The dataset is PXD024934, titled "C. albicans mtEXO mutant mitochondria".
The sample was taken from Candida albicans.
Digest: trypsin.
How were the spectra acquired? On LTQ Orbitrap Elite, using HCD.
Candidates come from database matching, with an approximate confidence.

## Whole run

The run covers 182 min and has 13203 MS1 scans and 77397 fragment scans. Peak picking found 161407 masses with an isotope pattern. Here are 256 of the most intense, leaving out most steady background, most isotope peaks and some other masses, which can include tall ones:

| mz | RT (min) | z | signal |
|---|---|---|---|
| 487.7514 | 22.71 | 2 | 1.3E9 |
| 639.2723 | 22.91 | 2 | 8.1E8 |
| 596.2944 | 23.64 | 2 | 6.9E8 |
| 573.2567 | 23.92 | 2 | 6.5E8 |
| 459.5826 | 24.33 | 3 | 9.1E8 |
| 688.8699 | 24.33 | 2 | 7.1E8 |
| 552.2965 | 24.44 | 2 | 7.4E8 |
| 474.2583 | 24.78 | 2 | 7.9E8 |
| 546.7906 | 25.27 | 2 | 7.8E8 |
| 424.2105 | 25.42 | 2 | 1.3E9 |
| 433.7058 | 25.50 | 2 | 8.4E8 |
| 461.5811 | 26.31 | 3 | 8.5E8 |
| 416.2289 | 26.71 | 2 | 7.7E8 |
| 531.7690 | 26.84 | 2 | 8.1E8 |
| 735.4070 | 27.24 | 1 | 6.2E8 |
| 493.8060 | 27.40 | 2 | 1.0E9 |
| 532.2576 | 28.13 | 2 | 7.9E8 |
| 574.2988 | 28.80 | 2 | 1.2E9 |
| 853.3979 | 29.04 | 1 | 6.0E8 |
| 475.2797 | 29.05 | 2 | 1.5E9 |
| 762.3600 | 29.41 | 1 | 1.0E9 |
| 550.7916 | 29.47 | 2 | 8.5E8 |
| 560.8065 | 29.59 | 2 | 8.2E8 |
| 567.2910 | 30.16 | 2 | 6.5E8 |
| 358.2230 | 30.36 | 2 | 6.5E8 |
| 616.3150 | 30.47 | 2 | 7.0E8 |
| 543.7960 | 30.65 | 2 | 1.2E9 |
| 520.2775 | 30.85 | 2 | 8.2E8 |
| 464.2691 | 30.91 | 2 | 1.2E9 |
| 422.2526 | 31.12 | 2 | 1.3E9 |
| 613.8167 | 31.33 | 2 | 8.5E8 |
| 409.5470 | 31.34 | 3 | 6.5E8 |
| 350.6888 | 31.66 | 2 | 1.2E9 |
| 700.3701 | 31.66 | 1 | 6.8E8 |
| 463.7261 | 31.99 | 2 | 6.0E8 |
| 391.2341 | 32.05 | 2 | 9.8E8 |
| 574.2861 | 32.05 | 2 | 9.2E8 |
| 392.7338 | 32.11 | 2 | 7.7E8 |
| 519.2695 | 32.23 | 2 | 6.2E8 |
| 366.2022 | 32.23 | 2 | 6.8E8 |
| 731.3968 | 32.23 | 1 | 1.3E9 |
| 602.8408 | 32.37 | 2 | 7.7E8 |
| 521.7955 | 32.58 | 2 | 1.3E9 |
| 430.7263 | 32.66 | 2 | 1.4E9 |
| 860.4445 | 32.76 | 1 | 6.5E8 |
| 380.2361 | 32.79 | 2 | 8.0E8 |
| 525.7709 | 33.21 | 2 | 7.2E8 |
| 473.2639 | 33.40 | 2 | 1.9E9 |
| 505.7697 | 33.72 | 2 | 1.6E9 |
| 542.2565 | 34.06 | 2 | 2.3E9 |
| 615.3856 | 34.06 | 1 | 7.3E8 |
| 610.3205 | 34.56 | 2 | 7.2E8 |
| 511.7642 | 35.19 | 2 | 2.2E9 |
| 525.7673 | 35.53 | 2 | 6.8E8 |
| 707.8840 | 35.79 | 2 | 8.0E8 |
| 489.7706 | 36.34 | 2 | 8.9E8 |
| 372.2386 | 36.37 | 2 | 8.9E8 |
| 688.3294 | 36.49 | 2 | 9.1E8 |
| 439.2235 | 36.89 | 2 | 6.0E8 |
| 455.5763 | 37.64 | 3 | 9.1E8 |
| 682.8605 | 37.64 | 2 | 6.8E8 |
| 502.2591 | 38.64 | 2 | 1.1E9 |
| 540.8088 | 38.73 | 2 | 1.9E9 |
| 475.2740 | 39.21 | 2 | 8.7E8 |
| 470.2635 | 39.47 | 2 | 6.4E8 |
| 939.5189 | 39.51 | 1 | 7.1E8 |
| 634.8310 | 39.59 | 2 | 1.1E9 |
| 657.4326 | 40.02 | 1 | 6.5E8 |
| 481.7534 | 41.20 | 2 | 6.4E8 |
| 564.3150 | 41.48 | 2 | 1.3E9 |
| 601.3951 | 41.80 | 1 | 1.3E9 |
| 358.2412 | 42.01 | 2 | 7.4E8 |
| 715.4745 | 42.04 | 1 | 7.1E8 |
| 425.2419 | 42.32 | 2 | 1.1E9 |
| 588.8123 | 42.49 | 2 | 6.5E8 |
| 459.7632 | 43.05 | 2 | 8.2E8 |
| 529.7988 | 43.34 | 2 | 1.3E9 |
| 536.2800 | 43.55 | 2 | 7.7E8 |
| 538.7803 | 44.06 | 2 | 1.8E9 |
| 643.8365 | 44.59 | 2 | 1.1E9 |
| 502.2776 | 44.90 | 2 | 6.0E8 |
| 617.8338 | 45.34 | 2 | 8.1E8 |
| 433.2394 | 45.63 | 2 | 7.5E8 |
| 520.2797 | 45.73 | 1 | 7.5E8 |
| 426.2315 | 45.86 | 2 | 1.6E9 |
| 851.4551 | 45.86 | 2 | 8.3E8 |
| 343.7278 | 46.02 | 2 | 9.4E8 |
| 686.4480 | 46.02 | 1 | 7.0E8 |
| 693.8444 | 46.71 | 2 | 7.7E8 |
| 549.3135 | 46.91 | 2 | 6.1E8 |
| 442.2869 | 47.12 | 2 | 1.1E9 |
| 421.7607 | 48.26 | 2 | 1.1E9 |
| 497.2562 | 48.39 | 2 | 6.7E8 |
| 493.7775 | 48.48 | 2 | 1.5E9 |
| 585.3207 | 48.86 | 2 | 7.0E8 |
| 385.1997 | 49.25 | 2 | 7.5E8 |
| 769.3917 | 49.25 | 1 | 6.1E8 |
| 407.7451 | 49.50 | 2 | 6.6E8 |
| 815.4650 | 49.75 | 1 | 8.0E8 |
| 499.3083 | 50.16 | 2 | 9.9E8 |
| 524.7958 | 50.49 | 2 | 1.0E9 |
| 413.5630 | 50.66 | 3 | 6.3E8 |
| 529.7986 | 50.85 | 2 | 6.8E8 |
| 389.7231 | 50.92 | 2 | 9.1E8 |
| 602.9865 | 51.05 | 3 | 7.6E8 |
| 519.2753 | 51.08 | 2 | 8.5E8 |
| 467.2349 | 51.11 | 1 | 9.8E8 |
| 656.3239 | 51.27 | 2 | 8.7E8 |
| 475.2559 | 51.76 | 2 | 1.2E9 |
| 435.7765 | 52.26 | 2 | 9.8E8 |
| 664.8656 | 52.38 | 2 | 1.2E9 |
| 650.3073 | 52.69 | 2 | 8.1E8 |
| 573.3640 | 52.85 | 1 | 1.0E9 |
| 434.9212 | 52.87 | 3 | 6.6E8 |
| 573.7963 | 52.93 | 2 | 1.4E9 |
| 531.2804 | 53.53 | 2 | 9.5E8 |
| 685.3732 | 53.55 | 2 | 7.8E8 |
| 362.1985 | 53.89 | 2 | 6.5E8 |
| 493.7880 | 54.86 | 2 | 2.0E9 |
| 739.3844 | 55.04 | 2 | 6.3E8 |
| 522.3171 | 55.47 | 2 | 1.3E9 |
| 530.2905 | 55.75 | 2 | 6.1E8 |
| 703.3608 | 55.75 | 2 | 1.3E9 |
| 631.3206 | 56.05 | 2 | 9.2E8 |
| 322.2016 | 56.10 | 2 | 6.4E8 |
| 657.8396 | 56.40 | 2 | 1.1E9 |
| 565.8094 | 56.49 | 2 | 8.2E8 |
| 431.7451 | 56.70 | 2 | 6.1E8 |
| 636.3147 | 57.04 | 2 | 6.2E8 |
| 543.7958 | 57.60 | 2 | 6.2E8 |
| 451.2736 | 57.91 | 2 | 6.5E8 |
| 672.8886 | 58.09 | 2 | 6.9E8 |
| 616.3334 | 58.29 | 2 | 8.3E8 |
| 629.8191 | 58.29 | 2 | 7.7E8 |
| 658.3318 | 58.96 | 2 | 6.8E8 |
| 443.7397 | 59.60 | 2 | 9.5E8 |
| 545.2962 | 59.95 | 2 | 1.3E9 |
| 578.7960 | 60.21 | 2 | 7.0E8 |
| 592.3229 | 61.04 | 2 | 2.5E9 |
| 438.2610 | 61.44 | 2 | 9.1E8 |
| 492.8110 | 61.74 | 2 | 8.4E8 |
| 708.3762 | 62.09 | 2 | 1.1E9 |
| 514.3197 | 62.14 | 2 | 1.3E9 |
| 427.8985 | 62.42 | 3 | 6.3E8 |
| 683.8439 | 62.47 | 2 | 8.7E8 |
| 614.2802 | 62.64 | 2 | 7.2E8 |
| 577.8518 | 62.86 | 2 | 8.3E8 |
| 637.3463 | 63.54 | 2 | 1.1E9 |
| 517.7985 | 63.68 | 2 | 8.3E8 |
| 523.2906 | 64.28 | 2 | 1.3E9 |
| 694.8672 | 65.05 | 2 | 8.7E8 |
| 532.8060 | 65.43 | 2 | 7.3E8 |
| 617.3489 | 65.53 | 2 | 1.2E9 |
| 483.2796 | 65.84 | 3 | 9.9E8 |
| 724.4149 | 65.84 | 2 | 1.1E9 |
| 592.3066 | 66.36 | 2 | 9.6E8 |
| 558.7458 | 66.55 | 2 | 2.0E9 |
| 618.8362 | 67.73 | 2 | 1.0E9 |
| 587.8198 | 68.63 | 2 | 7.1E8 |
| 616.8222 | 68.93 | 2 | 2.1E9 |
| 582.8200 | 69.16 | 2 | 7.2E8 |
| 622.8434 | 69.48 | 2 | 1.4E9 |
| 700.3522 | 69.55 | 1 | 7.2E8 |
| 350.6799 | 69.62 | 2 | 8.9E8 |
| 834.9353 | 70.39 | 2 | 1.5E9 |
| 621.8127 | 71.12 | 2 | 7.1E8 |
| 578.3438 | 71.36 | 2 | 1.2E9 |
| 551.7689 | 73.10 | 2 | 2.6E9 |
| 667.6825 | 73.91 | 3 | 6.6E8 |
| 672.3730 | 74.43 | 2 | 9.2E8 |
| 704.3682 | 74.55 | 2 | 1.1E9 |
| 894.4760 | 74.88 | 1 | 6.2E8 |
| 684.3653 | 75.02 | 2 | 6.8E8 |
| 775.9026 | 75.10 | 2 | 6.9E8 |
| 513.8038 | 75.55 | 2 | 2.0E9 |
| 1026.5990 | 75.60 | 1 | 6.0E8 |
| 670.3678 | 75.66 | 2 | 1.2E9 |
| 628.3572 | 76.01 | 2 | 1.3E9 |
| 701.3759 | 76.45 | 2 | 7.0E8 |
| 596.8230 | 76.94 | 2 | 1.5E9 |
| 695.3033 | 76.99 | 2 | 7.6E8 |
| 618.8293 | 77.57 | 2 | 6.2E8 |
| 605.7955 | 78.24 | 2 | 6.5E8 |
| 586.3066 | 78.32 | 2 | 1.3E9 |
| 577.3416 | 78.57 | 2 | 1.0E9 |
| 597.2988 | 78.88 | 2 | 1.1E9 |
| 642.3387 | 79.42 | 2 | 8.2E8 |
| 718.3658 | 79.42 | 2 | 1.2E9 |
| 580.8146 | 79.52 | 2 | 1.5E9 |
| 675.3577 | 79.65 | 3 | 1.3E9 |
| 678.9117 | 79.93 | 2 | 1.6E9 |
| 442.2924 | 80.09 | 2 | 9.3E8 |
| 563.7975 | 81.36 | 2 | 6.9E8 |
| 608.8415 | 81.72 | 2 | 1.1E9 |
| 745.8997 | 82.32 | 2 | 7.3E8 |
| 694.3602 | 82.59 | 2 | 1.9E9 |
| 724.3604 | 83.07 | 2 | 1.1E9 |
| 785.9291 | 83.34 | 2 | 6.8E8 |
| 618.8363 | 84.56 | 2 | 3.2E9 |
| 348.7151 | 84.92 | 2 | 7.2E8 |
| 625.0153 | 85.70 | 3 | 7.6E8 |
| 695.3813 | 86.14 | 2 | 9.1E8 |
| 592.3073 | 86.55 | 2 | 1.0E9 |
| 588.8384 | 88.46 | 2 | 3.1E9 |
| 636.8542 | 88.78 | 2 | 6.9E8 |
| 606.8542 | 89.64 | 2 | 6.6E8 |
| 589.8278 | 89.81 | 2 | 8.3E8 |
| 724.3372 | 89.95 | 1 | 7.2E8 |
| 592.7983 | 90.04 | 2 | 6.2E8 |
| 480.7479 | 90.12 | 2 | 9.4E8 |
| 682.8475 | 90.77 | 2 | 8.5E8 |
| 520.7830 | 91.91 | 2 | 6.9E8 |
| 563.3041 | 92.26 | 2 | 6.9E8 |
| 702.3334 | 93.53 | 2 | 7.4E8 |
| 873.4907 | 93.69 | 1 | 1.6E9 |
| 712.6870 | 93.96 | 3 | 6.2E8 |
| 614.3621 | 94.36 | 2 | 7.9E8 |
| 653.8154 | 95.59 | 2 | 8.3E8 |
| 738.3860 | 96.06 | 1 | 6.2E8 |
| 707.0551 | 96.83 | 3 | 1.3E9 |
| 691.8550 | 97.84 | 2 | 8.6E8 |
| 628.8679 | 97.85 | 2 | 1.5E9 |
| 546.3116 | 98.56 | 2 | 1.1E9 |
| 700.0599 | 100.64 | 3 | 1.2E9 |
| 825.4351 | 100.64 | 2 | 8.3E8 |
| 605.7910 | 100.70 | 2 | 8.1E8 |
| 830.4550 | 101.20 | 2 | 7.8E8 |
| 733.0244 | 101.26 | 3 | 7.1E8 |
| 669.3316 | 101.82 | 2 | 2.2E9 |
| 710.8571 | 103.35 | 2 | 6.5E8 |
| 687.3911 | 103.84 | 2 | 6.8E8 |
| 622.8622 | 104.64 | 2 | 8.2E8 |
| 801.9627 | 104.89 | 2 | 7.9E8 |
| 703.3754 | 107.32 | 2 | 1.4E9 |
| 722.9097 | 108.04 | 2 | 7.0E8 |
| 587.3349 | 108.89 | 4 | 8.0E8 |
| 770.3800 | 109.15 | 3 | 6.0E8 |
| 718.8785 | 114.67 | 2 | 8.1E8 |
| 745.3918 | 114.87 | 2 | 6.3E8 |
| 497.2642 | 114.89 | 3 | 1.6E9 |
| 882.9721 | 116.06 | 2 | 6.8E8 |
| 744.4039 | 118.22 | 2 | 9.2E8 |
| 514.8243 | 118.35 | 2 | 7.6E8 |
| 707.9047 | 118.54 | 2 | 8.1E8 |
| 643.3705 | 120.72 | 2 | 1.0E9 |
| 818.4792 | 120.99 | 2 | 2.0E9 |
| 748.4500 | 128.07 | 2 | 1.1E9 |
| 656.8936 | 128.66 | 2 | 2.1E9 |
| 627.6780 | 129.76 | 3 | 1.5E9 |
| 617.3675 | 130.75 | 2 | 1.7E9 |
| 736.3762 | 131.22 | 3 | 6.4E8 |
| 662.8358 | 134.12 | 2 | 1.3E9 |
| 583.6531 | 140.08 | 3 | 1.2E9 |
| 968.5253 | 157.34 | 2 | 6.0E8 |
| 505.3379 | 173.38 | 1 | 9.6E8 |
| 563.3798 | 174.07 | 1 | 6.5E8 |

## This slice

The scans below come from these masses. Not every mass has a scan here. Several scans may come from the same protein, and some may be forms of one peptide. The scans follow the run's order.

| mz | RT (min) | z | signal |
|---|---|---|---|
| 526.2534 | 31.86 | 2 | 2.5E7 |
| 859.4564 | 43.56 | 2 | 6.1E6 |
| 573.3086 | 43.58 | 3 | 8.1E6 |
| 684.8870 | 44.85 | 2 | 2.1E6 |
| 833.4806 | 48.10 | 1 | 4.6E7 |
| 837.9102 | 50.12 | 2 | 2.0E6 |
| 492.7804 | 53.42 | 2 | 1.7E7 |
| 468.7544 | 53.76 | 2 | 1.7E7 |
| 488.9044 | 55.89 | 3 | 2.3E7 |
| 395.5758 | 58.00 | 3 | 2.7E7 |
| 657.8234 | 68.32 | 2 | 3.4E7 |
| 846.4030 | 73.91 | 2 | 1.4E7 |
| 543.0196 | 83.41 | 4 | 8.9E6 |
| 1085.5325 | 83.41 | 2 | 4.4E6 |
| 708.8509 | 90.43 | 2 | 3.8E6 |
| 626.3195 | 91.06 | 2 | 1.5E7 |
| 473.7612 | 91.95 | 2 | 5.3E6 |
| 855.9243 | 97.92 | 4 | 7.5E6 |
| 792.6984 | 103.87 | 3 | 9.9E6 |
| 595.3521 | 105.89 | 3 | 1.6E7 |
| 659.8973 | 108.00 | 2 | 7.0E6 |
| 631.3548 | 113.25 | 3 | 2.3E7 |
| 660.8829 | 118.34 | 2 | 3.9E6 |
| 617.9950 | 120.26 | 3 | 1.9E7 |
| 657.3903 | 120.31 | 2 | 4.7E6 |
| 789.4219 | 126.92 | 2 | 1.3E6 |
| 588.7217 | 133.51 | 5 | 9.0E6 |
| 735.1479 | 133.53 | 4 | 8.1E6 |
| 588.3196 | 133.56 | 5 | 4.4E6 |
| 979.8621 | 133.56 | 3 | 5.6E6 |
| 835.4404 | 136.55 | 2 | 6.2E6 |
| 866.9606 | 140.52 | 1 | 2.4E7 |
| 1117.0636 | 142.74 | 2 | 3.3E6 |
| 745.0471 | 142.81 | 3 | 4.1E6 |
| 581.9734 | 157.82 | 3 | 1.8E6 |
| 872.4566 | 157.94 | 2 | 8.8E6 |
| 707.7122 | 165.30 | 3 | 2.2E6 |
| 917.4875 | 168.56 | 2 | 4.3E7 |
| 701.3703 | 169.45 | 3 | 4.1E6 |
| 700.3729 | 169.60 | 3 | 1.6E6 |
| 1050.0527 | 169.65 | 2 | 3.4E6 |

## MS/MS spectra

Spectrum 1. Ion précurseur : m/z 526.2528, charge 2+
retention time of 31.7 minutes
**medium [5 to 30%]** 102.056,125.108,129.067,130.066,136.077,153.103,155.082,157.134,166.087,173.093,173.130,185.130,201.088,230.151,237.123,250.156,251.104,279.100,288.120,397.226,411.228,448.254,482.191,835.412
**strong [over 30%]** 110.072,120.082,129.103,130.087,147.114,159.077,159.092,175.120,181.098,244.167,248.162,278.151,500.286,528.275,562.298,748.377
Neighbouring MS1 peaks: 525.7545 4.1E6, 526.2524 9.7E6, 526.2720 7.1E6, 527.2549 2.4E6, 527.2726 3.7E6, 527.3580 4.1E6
Hits:
* AGSSWNSVSR as its M+1 isotope - probable, 90%
Peak identities: 129.067 b2 | 159.092 imm. W | 175.120 y1 | 448.254 y4 | 562.298 y5 | 748.377 y6 | 835.412 y7

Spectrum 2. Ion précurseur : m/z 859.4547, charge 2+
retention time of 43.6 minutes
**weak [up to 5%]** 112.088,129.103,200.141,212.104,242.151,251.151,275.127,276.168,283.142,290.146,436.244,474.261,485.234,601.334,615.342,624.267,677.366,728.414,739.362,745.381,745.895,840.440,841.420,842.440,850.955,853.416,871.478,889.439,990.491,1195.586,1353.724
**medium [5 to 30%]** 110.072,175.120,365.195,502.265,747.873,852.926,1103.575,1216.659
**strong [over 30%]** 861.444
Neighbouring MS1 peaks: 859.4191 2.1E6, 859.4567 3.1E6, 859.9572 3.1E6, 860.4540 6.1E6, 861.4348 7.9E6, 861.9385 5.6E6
Hits:
* LNHHLLTSEEAQVAR - secure, 99%
Peak identities: 110.072 imm. H | 112.088 imm. R-NH3 | 175.120 y1 | 200.141 a2 | 365.195 b3 | 485.234 b4-NH3 | 615.342 b5 | 677.366 y12++ | 745.895 y13++ | 889.439 y8 | 990.491 y9 | 1103.575 y10 | 1216.659 y11 | 1353.724 y12

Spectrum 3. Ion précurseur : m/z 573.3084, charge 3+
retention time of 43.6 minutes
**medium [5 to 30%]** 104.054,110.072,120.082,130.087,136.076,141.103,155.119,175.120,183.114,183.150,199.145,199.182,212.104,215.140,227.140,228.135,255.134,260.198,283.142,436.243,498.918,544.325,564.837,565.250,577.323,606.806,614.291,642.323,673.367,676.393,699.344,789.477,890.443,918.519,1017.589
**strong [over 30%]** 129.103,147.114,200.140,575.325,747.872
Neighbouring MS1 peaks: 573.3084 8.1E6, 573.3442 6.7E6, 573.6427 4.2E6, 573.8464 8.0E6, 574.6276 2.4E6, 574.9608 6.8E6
Hits:
* LNHHLLTSEEAQVAR - probable, 90%
Peak identities: 110.072 imm. H | 175.120 y1 | 200.140 a2 | 228.135 b2 | 544.325 y5 | 673.367 y6
Probable co-eluting peptide: KVELVESTIK/2 at m/z 573.34, with 147.114 y1 | 260.198 y2 | 577.323 y5 | 789.477 y7 | 918.519 y8 | 1017.589 y9

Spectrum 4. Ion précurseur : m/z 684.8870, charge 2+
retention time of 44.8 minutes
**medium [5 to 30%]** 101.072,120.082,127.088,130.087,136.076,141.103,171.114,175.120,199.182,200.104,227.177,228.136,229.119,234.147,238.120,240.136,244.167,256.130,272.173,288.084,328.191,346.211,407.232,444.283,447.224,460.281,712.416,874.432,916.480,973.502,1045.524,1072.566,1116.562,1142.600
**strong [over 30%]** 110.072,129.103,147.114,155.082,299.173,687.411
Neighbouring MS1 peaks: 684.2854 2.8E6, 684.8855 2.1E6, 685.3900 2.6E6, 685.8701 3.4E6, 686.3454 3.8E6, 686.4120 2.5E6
Hits:
* IIAGSSQGVAVNPR - probable, 90%
Peak identities: 101.072 imm. Q | 175.120 y1 | 199.182 a2 | 227.177 b2 | 272.173 y2 | 712.416 y7 | 1142.600 y12

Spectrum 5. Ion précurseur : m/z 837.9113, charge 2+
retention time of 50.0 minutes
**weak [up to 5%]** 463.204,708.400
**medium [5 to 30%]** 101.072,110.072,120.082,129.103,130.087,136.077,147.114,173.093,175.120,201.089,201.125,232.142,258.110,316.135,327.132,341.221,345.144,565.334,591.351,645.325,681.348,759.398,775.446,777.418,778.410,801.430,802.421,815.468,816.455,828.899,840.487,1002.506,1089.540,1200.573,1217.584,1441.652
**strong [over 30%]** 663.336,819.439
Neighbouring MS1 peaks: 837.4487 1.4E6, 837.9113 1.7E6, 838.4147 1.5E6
Hits:
* AEGSLQSGEAHNFSIK - probable, 90%
Peak identities: 101.072 imm. Q | 110.072 imm. H | 120.082 imm. F | 129.103 y1-H2O | 130.087 y1-NH3 | 147.114 y1 | 173.093 a2 | 201.089 b2 | 258.110 b3 | 327.132 b4-H2O | 345.144 b4 | 1002.506 y9 | 1089.540 y10 | 1200.573 y11-NH3

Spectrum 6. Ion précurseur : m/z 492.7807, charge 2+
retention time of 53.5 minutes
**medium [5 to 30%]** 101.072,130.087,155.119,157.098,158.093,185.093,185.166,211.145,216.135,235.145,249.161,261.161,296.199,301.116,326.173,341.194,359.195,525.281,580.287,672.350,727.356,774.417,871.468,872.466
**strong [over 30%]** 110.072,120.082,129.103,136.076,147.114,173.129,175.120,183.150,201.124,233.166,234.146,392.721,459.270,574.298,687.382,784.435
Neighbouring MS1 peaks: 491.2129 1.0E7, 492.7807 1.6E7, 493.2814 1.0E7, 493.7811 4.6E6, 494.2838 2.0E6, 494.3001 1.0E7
Hits:
* LSPLDNAVR - secure, 99%
Peak identities: 157.098 int. SP-CO | 158.093 y1-NH3 | 173.129 a2 | 175.120 y1 | 183.150 int. PL-CO | 185.093 int. SP | 201.124 b2 | 211.145 int. PL | 301.116 int. DNA | 326.173 int. PLD | 392.721 y7++ | 459.270 y4 | 574.298 y5 | 687.382 y6 | 784.435 y7 | 871.468 y8

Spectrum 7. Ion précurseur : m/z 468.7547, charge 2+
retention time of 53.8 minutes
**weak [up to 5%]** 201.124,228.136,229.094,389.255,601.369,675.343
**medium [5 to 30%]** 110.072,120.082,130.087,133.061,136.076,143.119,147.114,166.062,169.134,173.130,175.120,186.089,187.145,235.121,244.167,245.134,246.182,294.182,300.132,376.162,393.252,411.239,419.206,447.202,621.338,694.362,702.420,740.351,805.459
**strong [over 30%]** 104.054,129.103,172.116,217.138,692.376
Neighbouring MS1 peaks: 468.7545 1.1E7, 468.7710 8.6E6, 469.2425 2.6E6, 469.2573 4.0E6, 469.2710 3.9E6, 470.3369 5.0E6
Hits:
* MIANNFVK - secure, 99%
Peak identities: 104.054 imm. M | 120.082 imm. F | 129.103 y1-H2O | 130.087 y1-NH3 | 147.114 y1 | 186.089 int. AN | 217.138 a2 | 229.094 int. NN | 245.134 b2 | 246.182 y2 | 300.132 int. ANN | 376.162 int. NNF | 393.252 y3 | 447.202 int. ANNF | 621.338 y5 | 675.343 y6-NH3 | 692.376 y6 | 805.459 y7

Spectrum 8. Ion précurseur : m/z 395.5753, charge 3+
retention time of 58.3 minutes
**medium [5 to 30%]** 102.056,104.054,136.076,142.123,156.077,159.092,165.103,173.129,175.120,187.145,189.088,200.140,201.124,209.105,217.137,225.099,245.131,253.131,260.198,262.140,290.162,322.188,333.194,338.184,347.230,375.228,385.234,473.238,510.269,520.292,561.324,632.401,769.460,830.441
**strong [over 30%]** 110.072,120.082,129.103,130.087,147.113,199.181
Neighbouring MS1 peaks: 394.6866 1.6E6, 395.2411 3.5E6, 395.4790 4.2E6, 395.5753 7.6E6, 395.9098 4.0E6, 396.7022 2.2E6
Hits:
* IIKPFLPNDK - probable, 85%
Peak identities: 120.082 imm. F | 129.103 y1-H2O | 130.087 y1-NH3 | 147.113 y1 | 199.181 a2 | 262.140 y2 | 473.238 y4 | 830.441 y7

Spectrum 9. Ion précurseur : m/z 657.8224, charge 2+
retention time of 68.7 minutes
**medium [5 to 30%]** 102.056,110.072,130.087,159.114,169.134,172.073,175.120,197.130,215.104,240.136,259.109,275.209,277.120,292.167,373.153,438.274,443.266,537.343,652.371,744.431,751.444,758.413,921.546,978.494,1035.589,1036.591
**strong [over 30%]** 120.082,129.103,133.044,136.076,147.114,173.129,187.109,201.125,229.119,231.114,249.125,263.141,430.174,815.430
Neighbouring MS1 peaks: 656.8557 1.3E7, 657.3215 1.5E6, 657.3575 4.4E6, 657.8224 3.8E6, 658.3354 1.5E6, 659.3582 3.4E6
Hits: no reliable match

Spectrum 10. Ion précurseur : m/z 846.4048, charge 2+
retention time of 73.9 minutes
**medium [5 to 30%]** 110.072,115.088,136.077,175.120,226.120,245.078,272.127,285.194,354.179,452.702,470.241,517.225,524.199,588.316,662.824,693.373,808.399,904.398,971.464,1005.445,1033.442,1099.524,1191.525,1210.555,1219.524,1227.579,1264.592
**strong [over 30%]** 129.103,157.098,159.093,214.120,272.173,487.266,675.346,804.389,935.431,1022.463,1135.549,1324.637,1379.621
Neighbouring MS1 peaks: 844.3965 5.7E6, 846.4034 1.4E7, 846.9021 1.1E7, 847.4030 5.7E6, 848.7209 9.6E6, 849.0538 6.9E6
Hits:
* GVGVDELSMESTPAGSR - secure, 99%
Peak identities: 129.103 a2 | 157.098 b2 | 175.120 y1 | 214.120 b3 | 226.120 int. PAG | 245.078 int. DE | 272.127 int. GVD | 470.241 y5-NH3 | 487.266 y5 | 588.316 y6 | 675.346 y7 | 804.389 y8 | 935.431 y9 | 1005.445 y10-NH3 | 1022.463 y10 | 1135.549 y11 | 1264.592 y12 | 1379.621 y13

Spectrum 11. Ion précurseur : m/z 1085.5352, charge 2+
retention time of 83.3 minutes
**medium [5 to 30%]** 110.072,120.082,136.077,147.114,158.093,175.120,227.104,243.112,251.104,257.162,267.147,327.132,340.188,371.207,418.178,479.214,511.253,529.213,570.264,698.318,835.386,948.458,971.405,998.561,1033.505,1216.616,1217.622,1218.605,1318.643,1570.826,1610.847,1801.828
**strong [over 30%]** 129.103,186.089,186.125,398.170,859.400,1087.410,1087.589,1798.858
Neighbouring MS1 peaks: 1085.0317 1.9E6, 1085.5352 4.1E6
Hits:
* NAGKPELFNSYIHQMYEK as its M+1 isotope - probable, 90%
Peak identities: 110.072 imm. H | 120.082 imm. F | 129.103 y1-H2O | 136.077 imm. Y | 147.114 y1 | 158.093 a2 | 186.089 b2 | 243.112 b3 | 257.162 int. AGK | 340.188 int. PEL | 371.207 b4 | 570.264 y4 | 698.318 y5 | 835.386 y6 | 948.458 y7 | 1798.858 y14

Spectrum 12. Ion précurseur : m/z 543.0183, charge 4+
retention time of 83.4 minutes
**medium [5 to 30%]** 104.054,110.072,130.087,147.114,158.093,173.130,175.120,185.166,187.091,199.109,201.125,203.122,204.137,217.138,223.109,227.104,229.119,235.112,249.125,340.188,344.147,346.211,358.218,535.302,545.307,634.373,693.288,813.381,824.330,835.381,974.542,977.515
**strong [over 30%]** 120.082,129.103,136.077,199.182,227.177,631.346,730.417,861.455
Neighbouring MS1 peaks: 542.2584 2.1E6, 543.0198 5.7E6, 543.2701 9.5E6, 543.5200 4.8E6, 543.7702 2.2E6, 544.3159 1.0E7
Hits:
* NAGKPELFNSYIHQMYEK - uncertain, 60%
Peak identities: 104.054 imm. M | 110.072 imm. H | 120.082 imm. F | 129.103 y1-H2O | 130.087 y1-NH3 | 136.077 imm. Y | 147.114 y1 | 158.093 a2 | 340.188 int. PEL | 835.381 y6

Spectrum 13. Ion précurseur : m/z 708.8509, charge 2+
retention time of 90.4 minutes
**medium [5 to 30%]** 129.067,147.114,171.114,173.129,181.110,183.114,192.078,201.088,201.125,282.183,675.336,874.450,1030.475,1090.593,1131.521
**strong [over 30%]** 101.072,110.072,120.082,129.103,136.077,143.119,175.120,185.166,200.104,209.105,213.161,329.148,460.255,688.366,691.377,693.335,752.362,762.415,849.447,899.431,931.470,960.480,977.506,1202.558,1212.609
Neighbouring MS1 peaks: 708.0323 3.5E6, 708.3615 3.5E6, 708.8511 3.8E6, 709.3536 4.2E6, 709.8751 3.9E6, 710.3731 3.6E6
Hits:
* GLSNNGWGELVDR - probable, 90%
Peak identities: 143.119 a2 | 171.114 b2 | 175.120 y1 | 688.366 y6 | 874.450 y7 | 931.470 y8
Probable co-eluting peptide: VLATMFYEPSTR/2 at m/z 707.86, with 213.161 b2 | 460.255 y4 | 752.362 y6 | 899.431 y7 | 1030.475 y8 | 1131.521 y9 | 1202.558 y10

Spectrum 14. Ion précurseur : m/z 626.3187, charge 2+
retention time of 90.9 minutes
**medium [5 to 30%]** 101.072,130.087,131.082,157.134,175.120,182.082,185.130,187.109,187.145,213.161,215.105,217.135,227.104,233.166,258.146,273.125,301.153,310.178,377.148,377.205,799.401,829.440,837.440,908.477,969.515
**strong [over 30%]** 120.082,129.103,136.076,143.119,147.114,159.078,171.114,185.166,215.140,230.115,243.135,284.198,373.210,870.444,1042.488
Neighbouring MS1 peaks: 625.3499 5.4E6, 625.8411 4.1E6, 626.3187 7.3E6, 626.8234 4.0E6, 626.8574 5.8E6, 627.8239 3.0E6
Hits:
* IENDFFIPEK - probable, 90%
Peak identities: 120.082 imm. F | 129.103 y1-H2O | 130.087 y1-NH3 | 147.114 y1 | 215.140 a2 | 243.135 b2 | 258.146 y2-H2O | 373.210 y3 | 377.148 int. NDF

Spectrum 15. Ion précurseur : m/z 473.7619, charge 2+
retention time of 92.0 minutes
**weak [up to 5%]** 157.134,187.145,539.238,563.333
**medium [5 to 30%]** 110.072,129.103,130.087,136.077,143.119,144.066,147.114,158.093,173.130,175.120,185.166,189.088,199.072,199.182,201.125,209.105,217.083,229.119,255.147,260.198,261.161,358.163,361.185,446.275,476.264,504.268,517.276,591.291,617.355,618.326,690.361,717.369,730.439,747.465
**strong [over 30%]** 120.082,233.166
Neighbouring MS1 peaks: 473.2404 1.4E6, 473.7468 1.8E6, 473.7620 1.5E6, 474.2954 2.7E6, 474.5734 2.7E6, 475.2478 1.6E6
Hits:
* DTLLDEIK - probable, 95%
Peak identities: 129.103 y1-H2O | 130.087 y1-NH3 | 147.114 y1 | 189.088 a2 | 199.072 b2-H2O | 217.083 b2 | 260.198 y2 | 504.268 y4 | 617.355 y5 | 730.439 y6

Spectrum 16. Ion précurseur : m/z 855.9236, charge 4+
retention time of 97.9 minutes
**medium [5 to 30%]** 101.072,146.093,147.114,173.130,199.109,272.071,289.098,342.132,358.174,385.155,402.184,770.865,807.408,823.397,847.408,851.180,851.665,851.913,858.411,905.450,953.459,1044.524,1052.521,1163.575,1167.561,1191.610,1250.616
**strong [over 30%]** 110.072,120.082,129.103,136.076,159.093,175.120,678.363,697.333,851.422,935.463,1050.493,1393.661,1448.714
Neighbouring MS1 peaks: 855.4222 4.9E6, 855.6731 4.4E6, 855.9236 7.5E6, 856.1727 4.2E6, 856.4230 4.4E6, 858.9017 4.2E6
Hits:
* QC(+57.02)LLGLHEIYHNNSYKPTSLDQENFIER as its M+2 isotope - probable, 85%
Peak identities: 101.072 a1 | 110.072 imm. H | 120.082 imm. F | 136.076 imm. Y | 175.120 y1 | 199.109 int. PT | 272.071 b2-NH3 | 289.098 b2 | 385.155 b3-NH3 | 402.184 b3 | 678.363 y5 | 807.408 y6 | 823.397 y20+++ | 905.450 y15-NH3++ | 935.463 y7 | 1050.493 y8 | 1163.575 y9 | 1250.616 y10 | 1448.714 y12

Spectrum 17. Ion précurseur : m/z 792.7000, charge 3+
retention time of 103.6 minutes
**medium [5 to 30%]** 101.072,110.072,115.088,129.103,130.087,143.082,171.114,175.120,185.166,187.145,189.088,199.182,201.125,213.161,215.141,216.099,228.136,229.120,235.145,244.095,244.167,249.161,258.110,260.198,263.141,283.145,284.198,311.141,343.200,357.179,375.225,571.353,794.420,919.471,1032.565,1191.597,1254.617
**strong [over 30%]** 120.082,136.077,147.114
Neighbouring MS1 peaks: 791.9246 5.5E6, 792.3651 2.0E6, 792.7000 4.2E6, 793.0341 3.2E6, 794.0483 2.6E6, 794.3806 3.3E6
Hits:
* AADTYNELLDSYNEHTYDLK as its M+1 isotope - favoured, 80%
Peak identities: 110.072 imm. H | 115.088 a2 | 129.103 y1-H2O | 130.087 y1-NH3 | 136.077 imm. Y | 143.082 b2 | 147.114 y1 | 258.110 b3 | 260.198 y2 | 357.179 int. NEL | 375.225 y3

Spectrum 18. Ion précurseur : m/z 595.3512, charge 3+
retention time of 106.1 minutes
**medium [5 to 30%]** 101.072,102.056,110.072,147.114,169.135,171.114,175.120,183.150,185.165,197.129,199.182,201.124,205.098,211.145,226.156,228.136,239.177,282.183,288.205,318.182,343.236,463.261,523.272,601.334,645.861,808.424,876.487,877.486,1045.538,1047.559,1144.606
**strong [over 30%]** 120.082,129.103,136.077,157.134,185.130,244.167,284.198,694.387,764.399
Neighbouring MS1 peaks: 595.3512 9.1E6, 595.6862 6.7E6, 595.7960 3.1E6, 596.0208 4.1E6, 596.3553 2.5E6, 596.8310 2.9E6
Hits:
* LAVLPPVAVEHLSDVPK - probable, 90%
Peak identities: 102.056 imm. E | 110.072 imm. H | 129.103 y1-H2O | 147.114 y1 | 157.134 a2 | 169.135 int. PV-CO | 171.114 int. AV | 183.150 int. LP-CO | 185.130 b2 | 197.129 int. PV | 201.124 int. LS | 211.145 int. LP | 226.156 y2-H2O | 244.167 y2 | 284.198 b3 | 343.236 y3 | 645.861 y12++ | 694.387 y13++

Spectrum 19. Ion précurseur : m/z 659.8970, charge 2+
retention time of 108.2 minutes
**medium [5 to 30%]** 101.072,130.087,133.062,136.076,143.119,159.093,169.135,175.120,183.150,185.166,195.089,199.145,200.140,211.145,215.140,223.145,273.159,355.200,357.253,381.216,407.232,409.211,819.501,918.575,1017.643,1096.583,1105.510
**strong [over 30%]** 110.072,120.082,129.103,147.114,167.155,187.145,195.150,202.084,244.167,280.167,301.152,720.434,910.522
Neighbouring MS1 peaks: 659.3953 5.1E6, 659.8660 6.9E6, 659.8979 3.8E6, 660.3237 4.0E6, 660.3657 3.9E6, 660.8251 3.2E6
Hits:
* SNVVVVPLSYIK as its M+1 isotope - secure, 99%
Peak identities: 129.103 y1-H2O | 130.087 y1-NH3 | 136.076 imm. Y | 147.114 y1 | 202.084 b2 | 273.159 a3 | 301.152 b3 | 720.434 y6 | 819.501 y7 | 918.575 y8 | 1017.643 y9

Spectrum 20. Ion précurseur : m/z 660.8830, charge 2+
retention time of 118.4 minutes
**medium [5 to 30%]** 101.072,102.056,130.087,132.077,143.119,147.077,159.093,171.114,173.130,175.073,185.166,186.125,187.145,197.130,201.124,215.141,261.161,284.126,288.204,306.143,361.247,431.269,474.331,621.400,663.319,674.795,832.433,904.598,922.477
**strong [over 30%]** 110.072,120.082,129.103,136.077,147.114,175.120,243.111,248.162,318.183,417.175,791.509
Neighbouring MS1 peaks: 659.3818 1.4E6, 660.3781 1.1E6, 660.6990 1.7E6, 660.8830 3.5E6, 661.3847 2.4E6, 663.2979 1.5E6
Hits:
* SSNQIGIFLLTK - secure, 99%
Peak identities: 101.072 imm. Q | 120.082 imm. F | 129.103 y1-H2O | 130.087 y1-NH3 | 147.077 a2 | 147.114 y1 | 175.073 b2 | 248.162 y2 | 318.183 int. GIF | 361.247 y3 | 417.175 b4 | 431.269 int. IGIF | 474.331 y4 | 621.400 y5 | 791.509 y7 | 904.598 y8

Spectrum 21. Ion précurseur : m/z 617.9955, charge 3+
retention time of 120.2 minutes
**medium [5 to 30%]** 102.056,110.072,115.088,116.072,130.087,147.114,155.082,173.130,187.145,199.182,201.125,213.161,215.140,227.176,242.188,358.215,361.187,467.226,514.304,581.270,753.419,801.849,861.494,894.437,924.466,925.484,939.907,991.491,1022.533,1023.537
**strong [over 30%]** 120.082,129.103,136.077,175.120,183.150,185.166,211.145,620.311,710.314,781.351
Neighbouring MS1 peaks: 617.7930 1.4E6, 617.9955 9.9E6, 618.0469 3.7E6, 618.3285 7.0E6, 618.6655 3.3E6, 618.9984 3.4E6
Hits:
* IKPIFFDPLAENYER - secure, 99%
Peak identities: 102.056 imm. E | 120.082 imm. F | 136.077 imm. Y | 175.120 y1 | 183.150 int. PI-CO | 211.145 int. PI | 242.188 b2 | 358.215 int. PIF | 467.226 y3 | 581.270 y4 | 620.311 int. PIFFD | 710.314 y5 | 781.351 y6 | 861.494 b7 | 894.437 y7 | 991.491 y8

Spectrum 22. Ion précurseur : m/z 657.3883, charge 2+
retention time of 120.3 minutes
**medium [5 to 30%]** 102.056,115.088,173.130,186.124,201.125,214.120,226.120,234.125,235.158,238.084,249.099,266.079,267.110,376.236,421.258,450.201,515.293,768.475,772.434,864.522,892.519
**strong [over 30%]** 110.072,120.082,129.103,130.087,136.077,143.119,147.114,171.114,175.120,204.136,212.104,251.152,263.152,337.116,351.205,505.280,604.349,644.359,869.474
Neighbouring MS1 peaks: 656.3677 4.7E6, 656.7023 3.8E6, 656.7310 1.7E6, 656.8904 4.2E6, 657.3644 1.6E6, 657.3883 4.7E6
Hits:
* AVIHLLDTVFGK as its M+1 isotope - secure, 99%
Peak identities: 110.072 imm. H | 120.082 imm. F | 129.103 y1-H2O | 130.087 y1-NH3 | 143.119 a2 | 147.114 y1 | 171.114 b2 | 186.124 y2-H2O | 204.136 y2 | 351.205 y3 | 421.258 b4 | 515.293 y9++ | 892.519 y8

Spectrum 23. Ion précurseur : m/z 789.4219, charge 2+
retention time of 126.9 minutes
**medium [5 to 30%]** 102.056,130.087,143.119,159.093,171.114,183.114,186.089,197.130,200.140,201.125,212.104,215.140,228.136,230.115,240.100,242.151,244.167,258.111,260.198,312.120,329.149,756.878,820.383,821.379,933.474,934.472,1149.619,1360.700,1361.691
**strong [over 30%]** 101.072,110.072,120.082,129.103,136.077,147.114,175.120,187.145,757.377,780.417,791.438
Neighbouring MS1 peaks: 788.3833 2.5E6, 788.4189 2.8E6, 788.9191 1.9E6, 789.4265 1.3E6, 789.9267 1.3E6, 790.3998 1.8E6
Hits:
* QEAVDGTILNEFIK as its M+1 isotope - favoured, 80%
Peak identities: 101.072 a1 | 102.056 imm. E | 120.082 imm. F | 129.103 y1-H2O | 130.087 y1-NH3 | 147.114 y1 | 230.115 a2 | 240.100 b2-H2O | 258.111 b2 | 260.198 y2 | 312.120 b3-NH3 | 329.149 b3 | 780.417 precursor-NH3++ | 1149.619 y10

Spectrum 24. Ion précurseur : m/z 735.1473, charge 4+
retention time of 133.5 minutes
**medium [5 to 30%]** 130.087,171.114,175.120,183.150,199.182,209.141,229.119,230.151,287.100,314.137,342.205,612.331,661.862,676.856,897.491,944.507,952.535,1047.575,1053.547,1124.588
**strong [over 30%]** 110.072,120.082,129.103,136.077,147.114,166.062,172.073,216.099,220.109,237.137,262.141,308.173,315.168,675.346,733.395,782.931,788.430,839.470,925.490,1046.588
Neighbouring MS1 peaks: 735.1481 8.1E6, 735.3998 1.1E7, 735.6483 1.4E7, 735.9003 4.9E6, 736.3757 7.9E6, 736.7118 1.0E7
Hits:
* VHAVTKPLPTDYIAC(+57.02)TAFLHDLLVDK - probable, 90%
Peak identities: 110.072 imm. H | 120.082 imm. F | 129.103 y1-H2O | 130.087 y1-NH3 | 136.077 imm. Y | 147.114 y1 | 209.141 a2 | 237.137 b2 | 262.141 y2 | 308.173 b3 | 314.137 int. PTD | 342.205 int. DLL | 661.862 b12++ | 839.470 y7

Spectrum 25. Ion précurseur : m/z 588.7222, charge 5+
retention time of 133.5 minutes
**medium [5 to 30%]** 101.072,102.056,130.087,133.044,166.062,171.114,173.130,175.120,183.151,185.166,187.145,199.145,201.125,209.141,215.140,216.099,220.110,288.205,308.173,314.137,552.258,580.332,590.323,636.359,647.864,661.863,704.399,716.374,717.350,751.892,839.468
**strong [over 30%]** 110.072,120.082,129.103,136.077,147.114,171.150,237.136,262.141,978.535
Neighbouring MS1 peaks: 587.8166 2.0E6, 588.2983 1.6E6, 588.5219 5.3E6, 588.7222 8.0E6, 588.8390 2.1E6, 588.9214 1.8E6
Hits:
* VHAVTKPLPTDYIAC(+57.02)TAFLHDLLVDK as its M+2 isotope - probable, 90%
Peak identities: 110.072 imm. H | 120.082 imm. F | 129.103 y1-H2O | 130.087 y1-NH3 | 133.044 imm. C(cam) | 136.077 imm. Y | 147.114 y1 | 171.114 int. AV | 173.130 int. VT-CO | 201.125 int. VT | 209.141 a2 | 237.136 b2 | 262.141 y2 | 308.173 b3 | 314.137 int. PTD | 580.332 b11++ | 636.359 y11++ | 661.863 b12++ | 716.374 y12++ | 751.892 y13++ | 839.468 y7

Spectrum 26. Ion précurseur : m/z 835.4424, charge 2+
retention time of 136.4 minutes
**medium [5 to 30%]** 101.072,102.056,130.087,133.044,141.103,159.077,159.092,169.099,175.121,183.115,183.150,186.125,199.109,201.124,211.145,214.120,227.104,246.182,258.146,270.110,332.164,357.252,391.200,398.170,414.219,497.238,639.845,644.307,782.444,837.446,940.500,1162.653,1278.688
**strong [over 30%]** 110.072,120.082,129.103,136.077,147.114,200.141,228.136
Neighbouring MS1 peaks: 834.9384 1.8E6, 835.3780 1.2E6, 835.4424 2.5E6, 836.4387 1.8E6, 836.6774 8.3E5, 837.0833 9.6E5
Hits:
* NLYPGDQVFIFEVK as its M+1 isotope - favoured, 75%
Peak identities: 101.072 imm. Q | 102.056 imm. E | 120.082 imm. F | 129.103 y1-H2O | 130.087 y1-NH3 | 136.077 imm. Y | 147.114 y1 | 200.141 a2 | 228.136 b2 | 246.182 y2 | 270.110 int. PGD | 391.200 b3 | 398.170 int. PGDQ | 497.238 int. PGDQV | 639.845 y11++ | 644.307 int. PGDQVF | 782.444 y6 | 1278.688 y11

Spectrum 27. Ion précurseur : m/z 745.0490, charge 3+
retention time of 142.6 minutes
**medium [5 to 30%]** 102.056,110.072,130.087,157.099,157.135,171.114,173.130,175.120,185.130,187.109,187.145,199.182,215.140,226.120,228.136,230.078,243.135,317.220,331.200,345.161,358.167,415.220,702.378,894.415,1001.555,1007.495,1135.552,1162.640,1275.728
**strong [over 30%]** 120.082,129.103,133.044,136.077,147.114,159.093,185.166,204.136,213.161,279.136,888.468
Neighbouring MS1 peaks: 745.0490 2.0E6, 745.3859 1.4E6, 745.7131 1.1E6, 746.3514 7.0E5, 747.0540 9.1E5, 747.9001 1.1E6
Hits:
* LAC(+57.02)SVLNAAC(+57.02)TALWNDGVIGK - probable, 90%
Peak identities: 129.103 y1-H2O | 130.087 y1-NH3 | 133.044 imm. C(cam) | 147.114 y1 | 157.135 a2 | 159.093 imm. W | 185.130 b2 | 187.109 y2-NH3 | 204.136 y2 | 317.220 y3 | 345.161 b3 | 702.378 y7 | 888.468 y8 | 1001.555 y9

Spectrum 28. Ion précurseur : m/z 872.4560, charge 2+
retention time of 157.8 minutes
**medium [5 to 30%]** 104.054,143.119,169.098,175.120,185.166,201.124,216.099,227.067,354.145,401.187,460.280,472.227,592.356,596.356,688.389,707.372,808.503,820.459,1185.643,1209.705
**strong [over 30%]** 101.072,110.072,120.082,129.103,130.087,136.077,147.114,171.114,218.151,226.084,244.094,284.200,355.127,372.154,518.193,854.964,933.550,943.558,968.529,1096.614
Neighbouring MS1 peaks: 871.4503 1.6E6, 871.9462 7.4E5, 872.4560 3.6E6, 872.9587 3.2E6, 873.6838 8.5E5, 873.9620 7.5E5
Hits:
* QDQYLYLLDNFIAK - secure, 99%
Peak identities: 101.072 a1 | 120.082 imm. F | 129.103 y1-H2O | 130.087 y1-NH3 | 136.077 imm. Y | 147.114 y1 | 201.124 y2-NH3 | 216.099 a2 | 218.151 y2 | 226.084 b2-H2O | 227.067 b2-NH3 | 244.094 b2 | 354.145 b3-H2O | 355.127 b3-NH3 | 372.154 b3 | 518.193 b4-NH3 | 592.356 y5 | 596.356 y10-H2O++ | 707.372 y6 | 820.459 y7 | 933.550 y8 | 1096.614 y9 | 1209.705 y10

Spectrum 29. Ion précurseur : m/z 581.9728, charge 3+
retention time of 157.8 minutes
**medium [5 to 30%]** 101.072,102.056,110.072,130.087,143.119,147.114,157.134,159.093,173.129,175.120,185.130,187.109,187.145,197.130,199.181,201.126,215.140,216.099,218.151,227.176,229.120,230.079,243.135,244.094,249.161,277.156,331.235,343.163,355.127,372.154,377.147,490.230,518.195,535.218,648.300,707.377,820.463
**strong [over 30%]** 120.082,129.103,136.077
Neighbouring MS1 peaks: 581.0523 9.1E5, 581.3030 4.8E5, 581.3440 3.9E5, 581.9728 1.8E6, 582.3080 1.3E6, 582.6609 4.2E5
Same neutral mass as scan 28, at another charge and at about the same time. The peaks in common include that scan's b2, b3, y1, y2, y6 and y7.
Hits:
* QDQYLYLLDNFIAK - secure, 99%
Peak identities: 101.072 a1 | 120.082 imm. F | 129.103 y1-H2O | 130.087 y1-NH3 | 136.077 imm. Y | 147.114 y1 | 157.134 int. IA-CO | 185.130 int. IA | 199.181 int. LL-CO | 201.126 y2-NH3 | 216.099 a2 | 218.151 y2 | 227.176 int. LL | 229.120 int. LD | 230.079 int. DN | 244.094 b2 | 249.161 int. YL-CO | 277.156 int. YL | 331.235 y3 | 343.163 int. LDN | 355.127 b3-NH3 | 372.154 b3 | 377.147 int. DNF | 490.230 int. LDNF | 518.195 b4-NH3 | 535.218 b4 | 648.300 b5 | 707.377 y6 | 820.463 y7

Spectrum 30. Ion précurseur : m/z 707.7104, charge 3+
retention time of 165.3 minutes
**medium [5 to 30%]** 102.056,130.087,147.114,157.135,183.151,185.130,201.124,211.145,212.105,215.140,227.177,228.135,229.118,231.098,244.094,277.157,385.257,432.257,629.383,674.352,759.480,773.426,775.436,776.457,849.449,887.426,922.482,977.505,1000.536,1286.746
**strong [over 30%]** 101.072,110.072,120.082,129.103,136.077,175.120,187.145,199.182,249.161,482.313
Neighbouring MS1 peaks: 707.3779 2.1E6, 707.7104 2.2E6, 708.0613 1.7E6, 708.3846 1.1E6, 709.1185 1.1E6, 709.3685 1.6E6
Hits:
* YLASDFHGEDILTLLSGIR as its M+1 isotope - favoured, 65%
Peak identities: 102.056 imm. E | 110.072 imm. H | 120.082 imm. F | 136.077 imm. Y | 175.120 y1 | 249.161 a2 | 277.157 b2 | 432.257 y4 | 759.480 y7 | 922.482 y17++ | 1286.746 y12

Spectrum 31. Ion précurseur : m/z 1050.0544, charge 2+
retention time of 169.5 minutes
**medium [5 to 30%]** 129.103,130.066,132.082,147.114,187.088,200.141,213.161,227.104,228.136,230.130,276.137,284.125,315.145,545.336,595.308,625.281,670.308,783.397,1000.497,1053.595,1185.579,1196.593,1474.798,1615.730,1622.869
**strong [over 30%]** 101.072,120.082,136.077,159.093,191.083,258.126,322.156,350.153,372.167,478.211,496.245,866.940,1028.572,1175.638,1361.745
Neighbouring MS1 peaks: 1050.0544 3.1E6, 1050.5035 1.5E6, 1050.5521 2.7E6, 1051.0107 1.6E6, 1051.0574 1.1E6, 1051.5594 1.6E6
Hits:
* YWQFISVFPGESIGEIVK - probable, 90%
Peak identities: 101.072 imm. Q | 120.082 imm. F | 129.103 y1-H2O | 136.077 imm. Y | 147.114 y1 | 159.093 imm. W | 213.161 int. IV | 276.137 int. QF | 284.125 int. PGE | 315.145 int. WQ | 322.156 a2 | 350.153 b2 | 478.211 b3 | 545.336 y5 | 625.281 b4 | 1028.572 y10 | 1175.638 y11 | 1361.745 y13
Probable co-eluting peptide: AWNISDDLGQIEYVFSDK/2 at m/z 1050.50, with 258.126 b2 | 372.167 b3 | 496.245 y4 | 595.308 y5 | 1185.579 y10

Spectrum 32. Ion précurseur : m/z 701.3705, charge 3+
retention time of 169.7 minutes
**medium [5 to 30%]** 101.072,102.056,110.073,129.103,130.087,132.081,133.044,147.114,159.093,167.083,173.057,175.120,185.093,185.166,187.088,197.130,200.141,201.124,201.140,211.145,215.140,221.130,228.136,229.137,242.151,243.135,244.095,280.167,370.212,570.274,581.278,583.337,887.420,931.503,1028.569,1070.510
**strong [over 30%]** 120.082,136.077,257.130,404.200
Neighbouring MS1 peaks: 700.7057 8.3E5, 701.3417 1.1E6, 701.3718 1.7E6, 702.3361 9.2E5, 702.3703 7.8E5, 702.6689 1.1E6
Hits:
* YWQFISVFPGESIGEIVK as its M+3 isotope - uncertain, 45%
* TVTM(+15.99)ASLGEAPLNHFKNQK - outside chance, 10%
Peak identities for the first candidate: 101.072 imm. Q | 102.056 imm. E | 120.082 imm. F | 129.103 y1-H2O | 130.087 y1-NH3 | 136.077 imm. Y | 147.114 y1 | 159.093 imm. W | 931.503 y9 | 1028.569 y10

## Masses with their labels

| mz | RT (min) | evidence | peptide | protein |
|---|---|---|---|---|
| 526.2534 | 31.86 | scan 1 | AGSSWNSVSR as its M+1 isotope | DCK1 |
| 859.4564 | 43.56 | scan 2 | LNHHLLTSEEAQVAR | DCK1 |
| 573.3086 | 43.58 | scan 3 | LNHHLLTSEEAQVAR | DCK1 |
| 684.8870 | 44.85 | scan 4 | IIAGSSQGVAVNPR | DCK1 |
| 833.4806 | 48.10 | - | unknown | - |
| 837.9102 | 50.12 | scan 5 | AEGSLQSGEAHNFSIK | DCK1 |
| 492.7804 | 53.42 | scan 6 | LSPLDNAVR | DCK1 |
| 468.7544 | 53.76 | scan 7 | MIANNFVK | DCK1 |
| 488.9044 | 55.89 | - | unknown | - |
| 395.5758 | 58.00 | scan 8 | IIKPFLPNDK | DCK1 |
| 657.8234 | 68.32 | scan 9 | unknown | - |
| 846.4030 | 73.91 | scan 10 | GVGVDELSMESTPAGSR | DCK1 |
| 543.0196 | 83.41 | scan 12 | NAGKPELFNSYIHQMYEK (uncertain) | DCK1, if the peptide is right |
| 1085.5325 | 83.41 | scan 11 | NAGKPELFNSYIHQMYEK as its M+1 isotope | DCK1 |
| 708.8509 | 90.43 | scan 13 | GLSNNGWGELVDR | DCK1 |
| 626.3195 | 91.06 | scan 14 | IENDFFIPEK | DCK1 |
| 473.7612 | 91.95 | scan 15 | DTLLDEIK | DCK1 |
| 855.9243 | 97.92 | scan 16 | QC(+57.02)LLGLHEIYHNNSYKPTSLDQENFIER as its M+2 isotope | DCK1 |
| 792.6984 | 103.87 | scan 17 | AADTYNELLDSYNEHTYDLK as its M+1 isotope (uncertain) | DCK1, if the peptide is right |
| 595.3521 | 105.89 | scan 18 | LAVLPPVAVEHLSDVPK | DCK1 |
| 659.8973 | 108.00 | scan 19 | SNVVVVPLSYIK as its M+1 isotope | DCK1 |
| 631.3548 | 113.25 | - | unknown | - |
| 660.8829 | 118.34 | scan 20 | SSNQIGIFLLTK | DCK1 |
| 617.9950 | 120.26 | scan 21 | IKPIFFDPLAENYER | DCK1 |
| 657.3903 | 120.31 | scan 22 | AVIHLLDTVFGK as its M+1 isotope | DCK1 |
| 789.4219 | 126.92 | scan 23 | QEAVDGTILNEFIK as its M+1 isotope (uncertain) | DCK1, if the peptide is right |
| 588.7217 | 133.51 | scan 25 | VHAVTKPLPTDYIAC(+57.02)TAFLHDLLVDK as its M+2 isotope | DCK1 |
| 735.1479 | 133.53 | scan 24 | VHAVTKPLPTDYIAC(+57.02)TAFLHDLLVDK | DCK1 |
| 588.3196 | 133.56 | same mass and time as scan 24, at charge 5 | VHAVTKPLPTDYIAC(+57.02)TAFLHDLLVDK | DCK1 |
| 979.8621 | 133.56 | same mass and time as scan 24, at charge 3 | VHAVTKPLPTDYIAC(+57.02)TAFLHDLLVDK | DCK1 |
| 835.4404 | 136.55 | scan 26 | NLYPGDQVFIFEVK as its M+1 isotope (uncertain) | DCK1, if the peptide is right |
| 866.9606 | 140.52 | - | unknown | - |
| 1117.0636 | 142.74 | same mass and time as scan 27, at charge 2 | LAC(+57.02)SVLNAAC(+57.02)TALWNDGVIGK | DCK1 |
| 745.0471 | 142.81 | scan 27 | LAC(+57.02)SVLNAAC(+57.02)TALWNDGVIGK | DCK1 |
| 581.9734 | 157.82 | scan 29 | QDQYLYLLDNFIAK | DCK1 |
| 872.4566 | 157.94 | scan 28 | QDQYLYLLDNFIAK | DCK1 |
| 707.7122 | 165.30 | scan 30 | YLASDFHGEDILTLLSGIR as its M+1 isotope (uncertain) | DCK1, if the peptide is right |
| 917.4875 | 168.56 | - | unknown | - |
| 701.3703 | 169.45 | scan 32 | YWQFISVFPGESIGEIVK as its M+3 isotope (only a guess) | DCK1, if the peptide is right |
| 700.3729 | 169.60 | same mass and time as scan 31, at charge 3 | YWQFISVFPGESIGEIVK | DCK1 |
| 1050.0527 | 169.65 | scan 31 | YWQFISVFPGESIGEIVK | DCK1 |

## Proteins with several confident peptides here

- Scans 1, 2, 3, 4, 5, 6, 7, 8, 10, 11, 13, 14, 15, 16, 18, 19, 20, 21, 22, 24, 25, 27, 28, 29 and 31: 22 peptides of Dck1p (DCK1, A0A1D8PH11). These scans cover residues 14-23, 54-91, 155-162, 201-215, 435-450, 470-496, 528-542, 587-604, 760-785, 788-799, 807-816, 905-921, 977-997, 1097-1106, 1189-1205, 1304-1331, 1391-1408, 1460-1467 and 1663-1671 of its 1914 residues. Scans 12, 17, 23, 26, 30 and 32 may belong here too.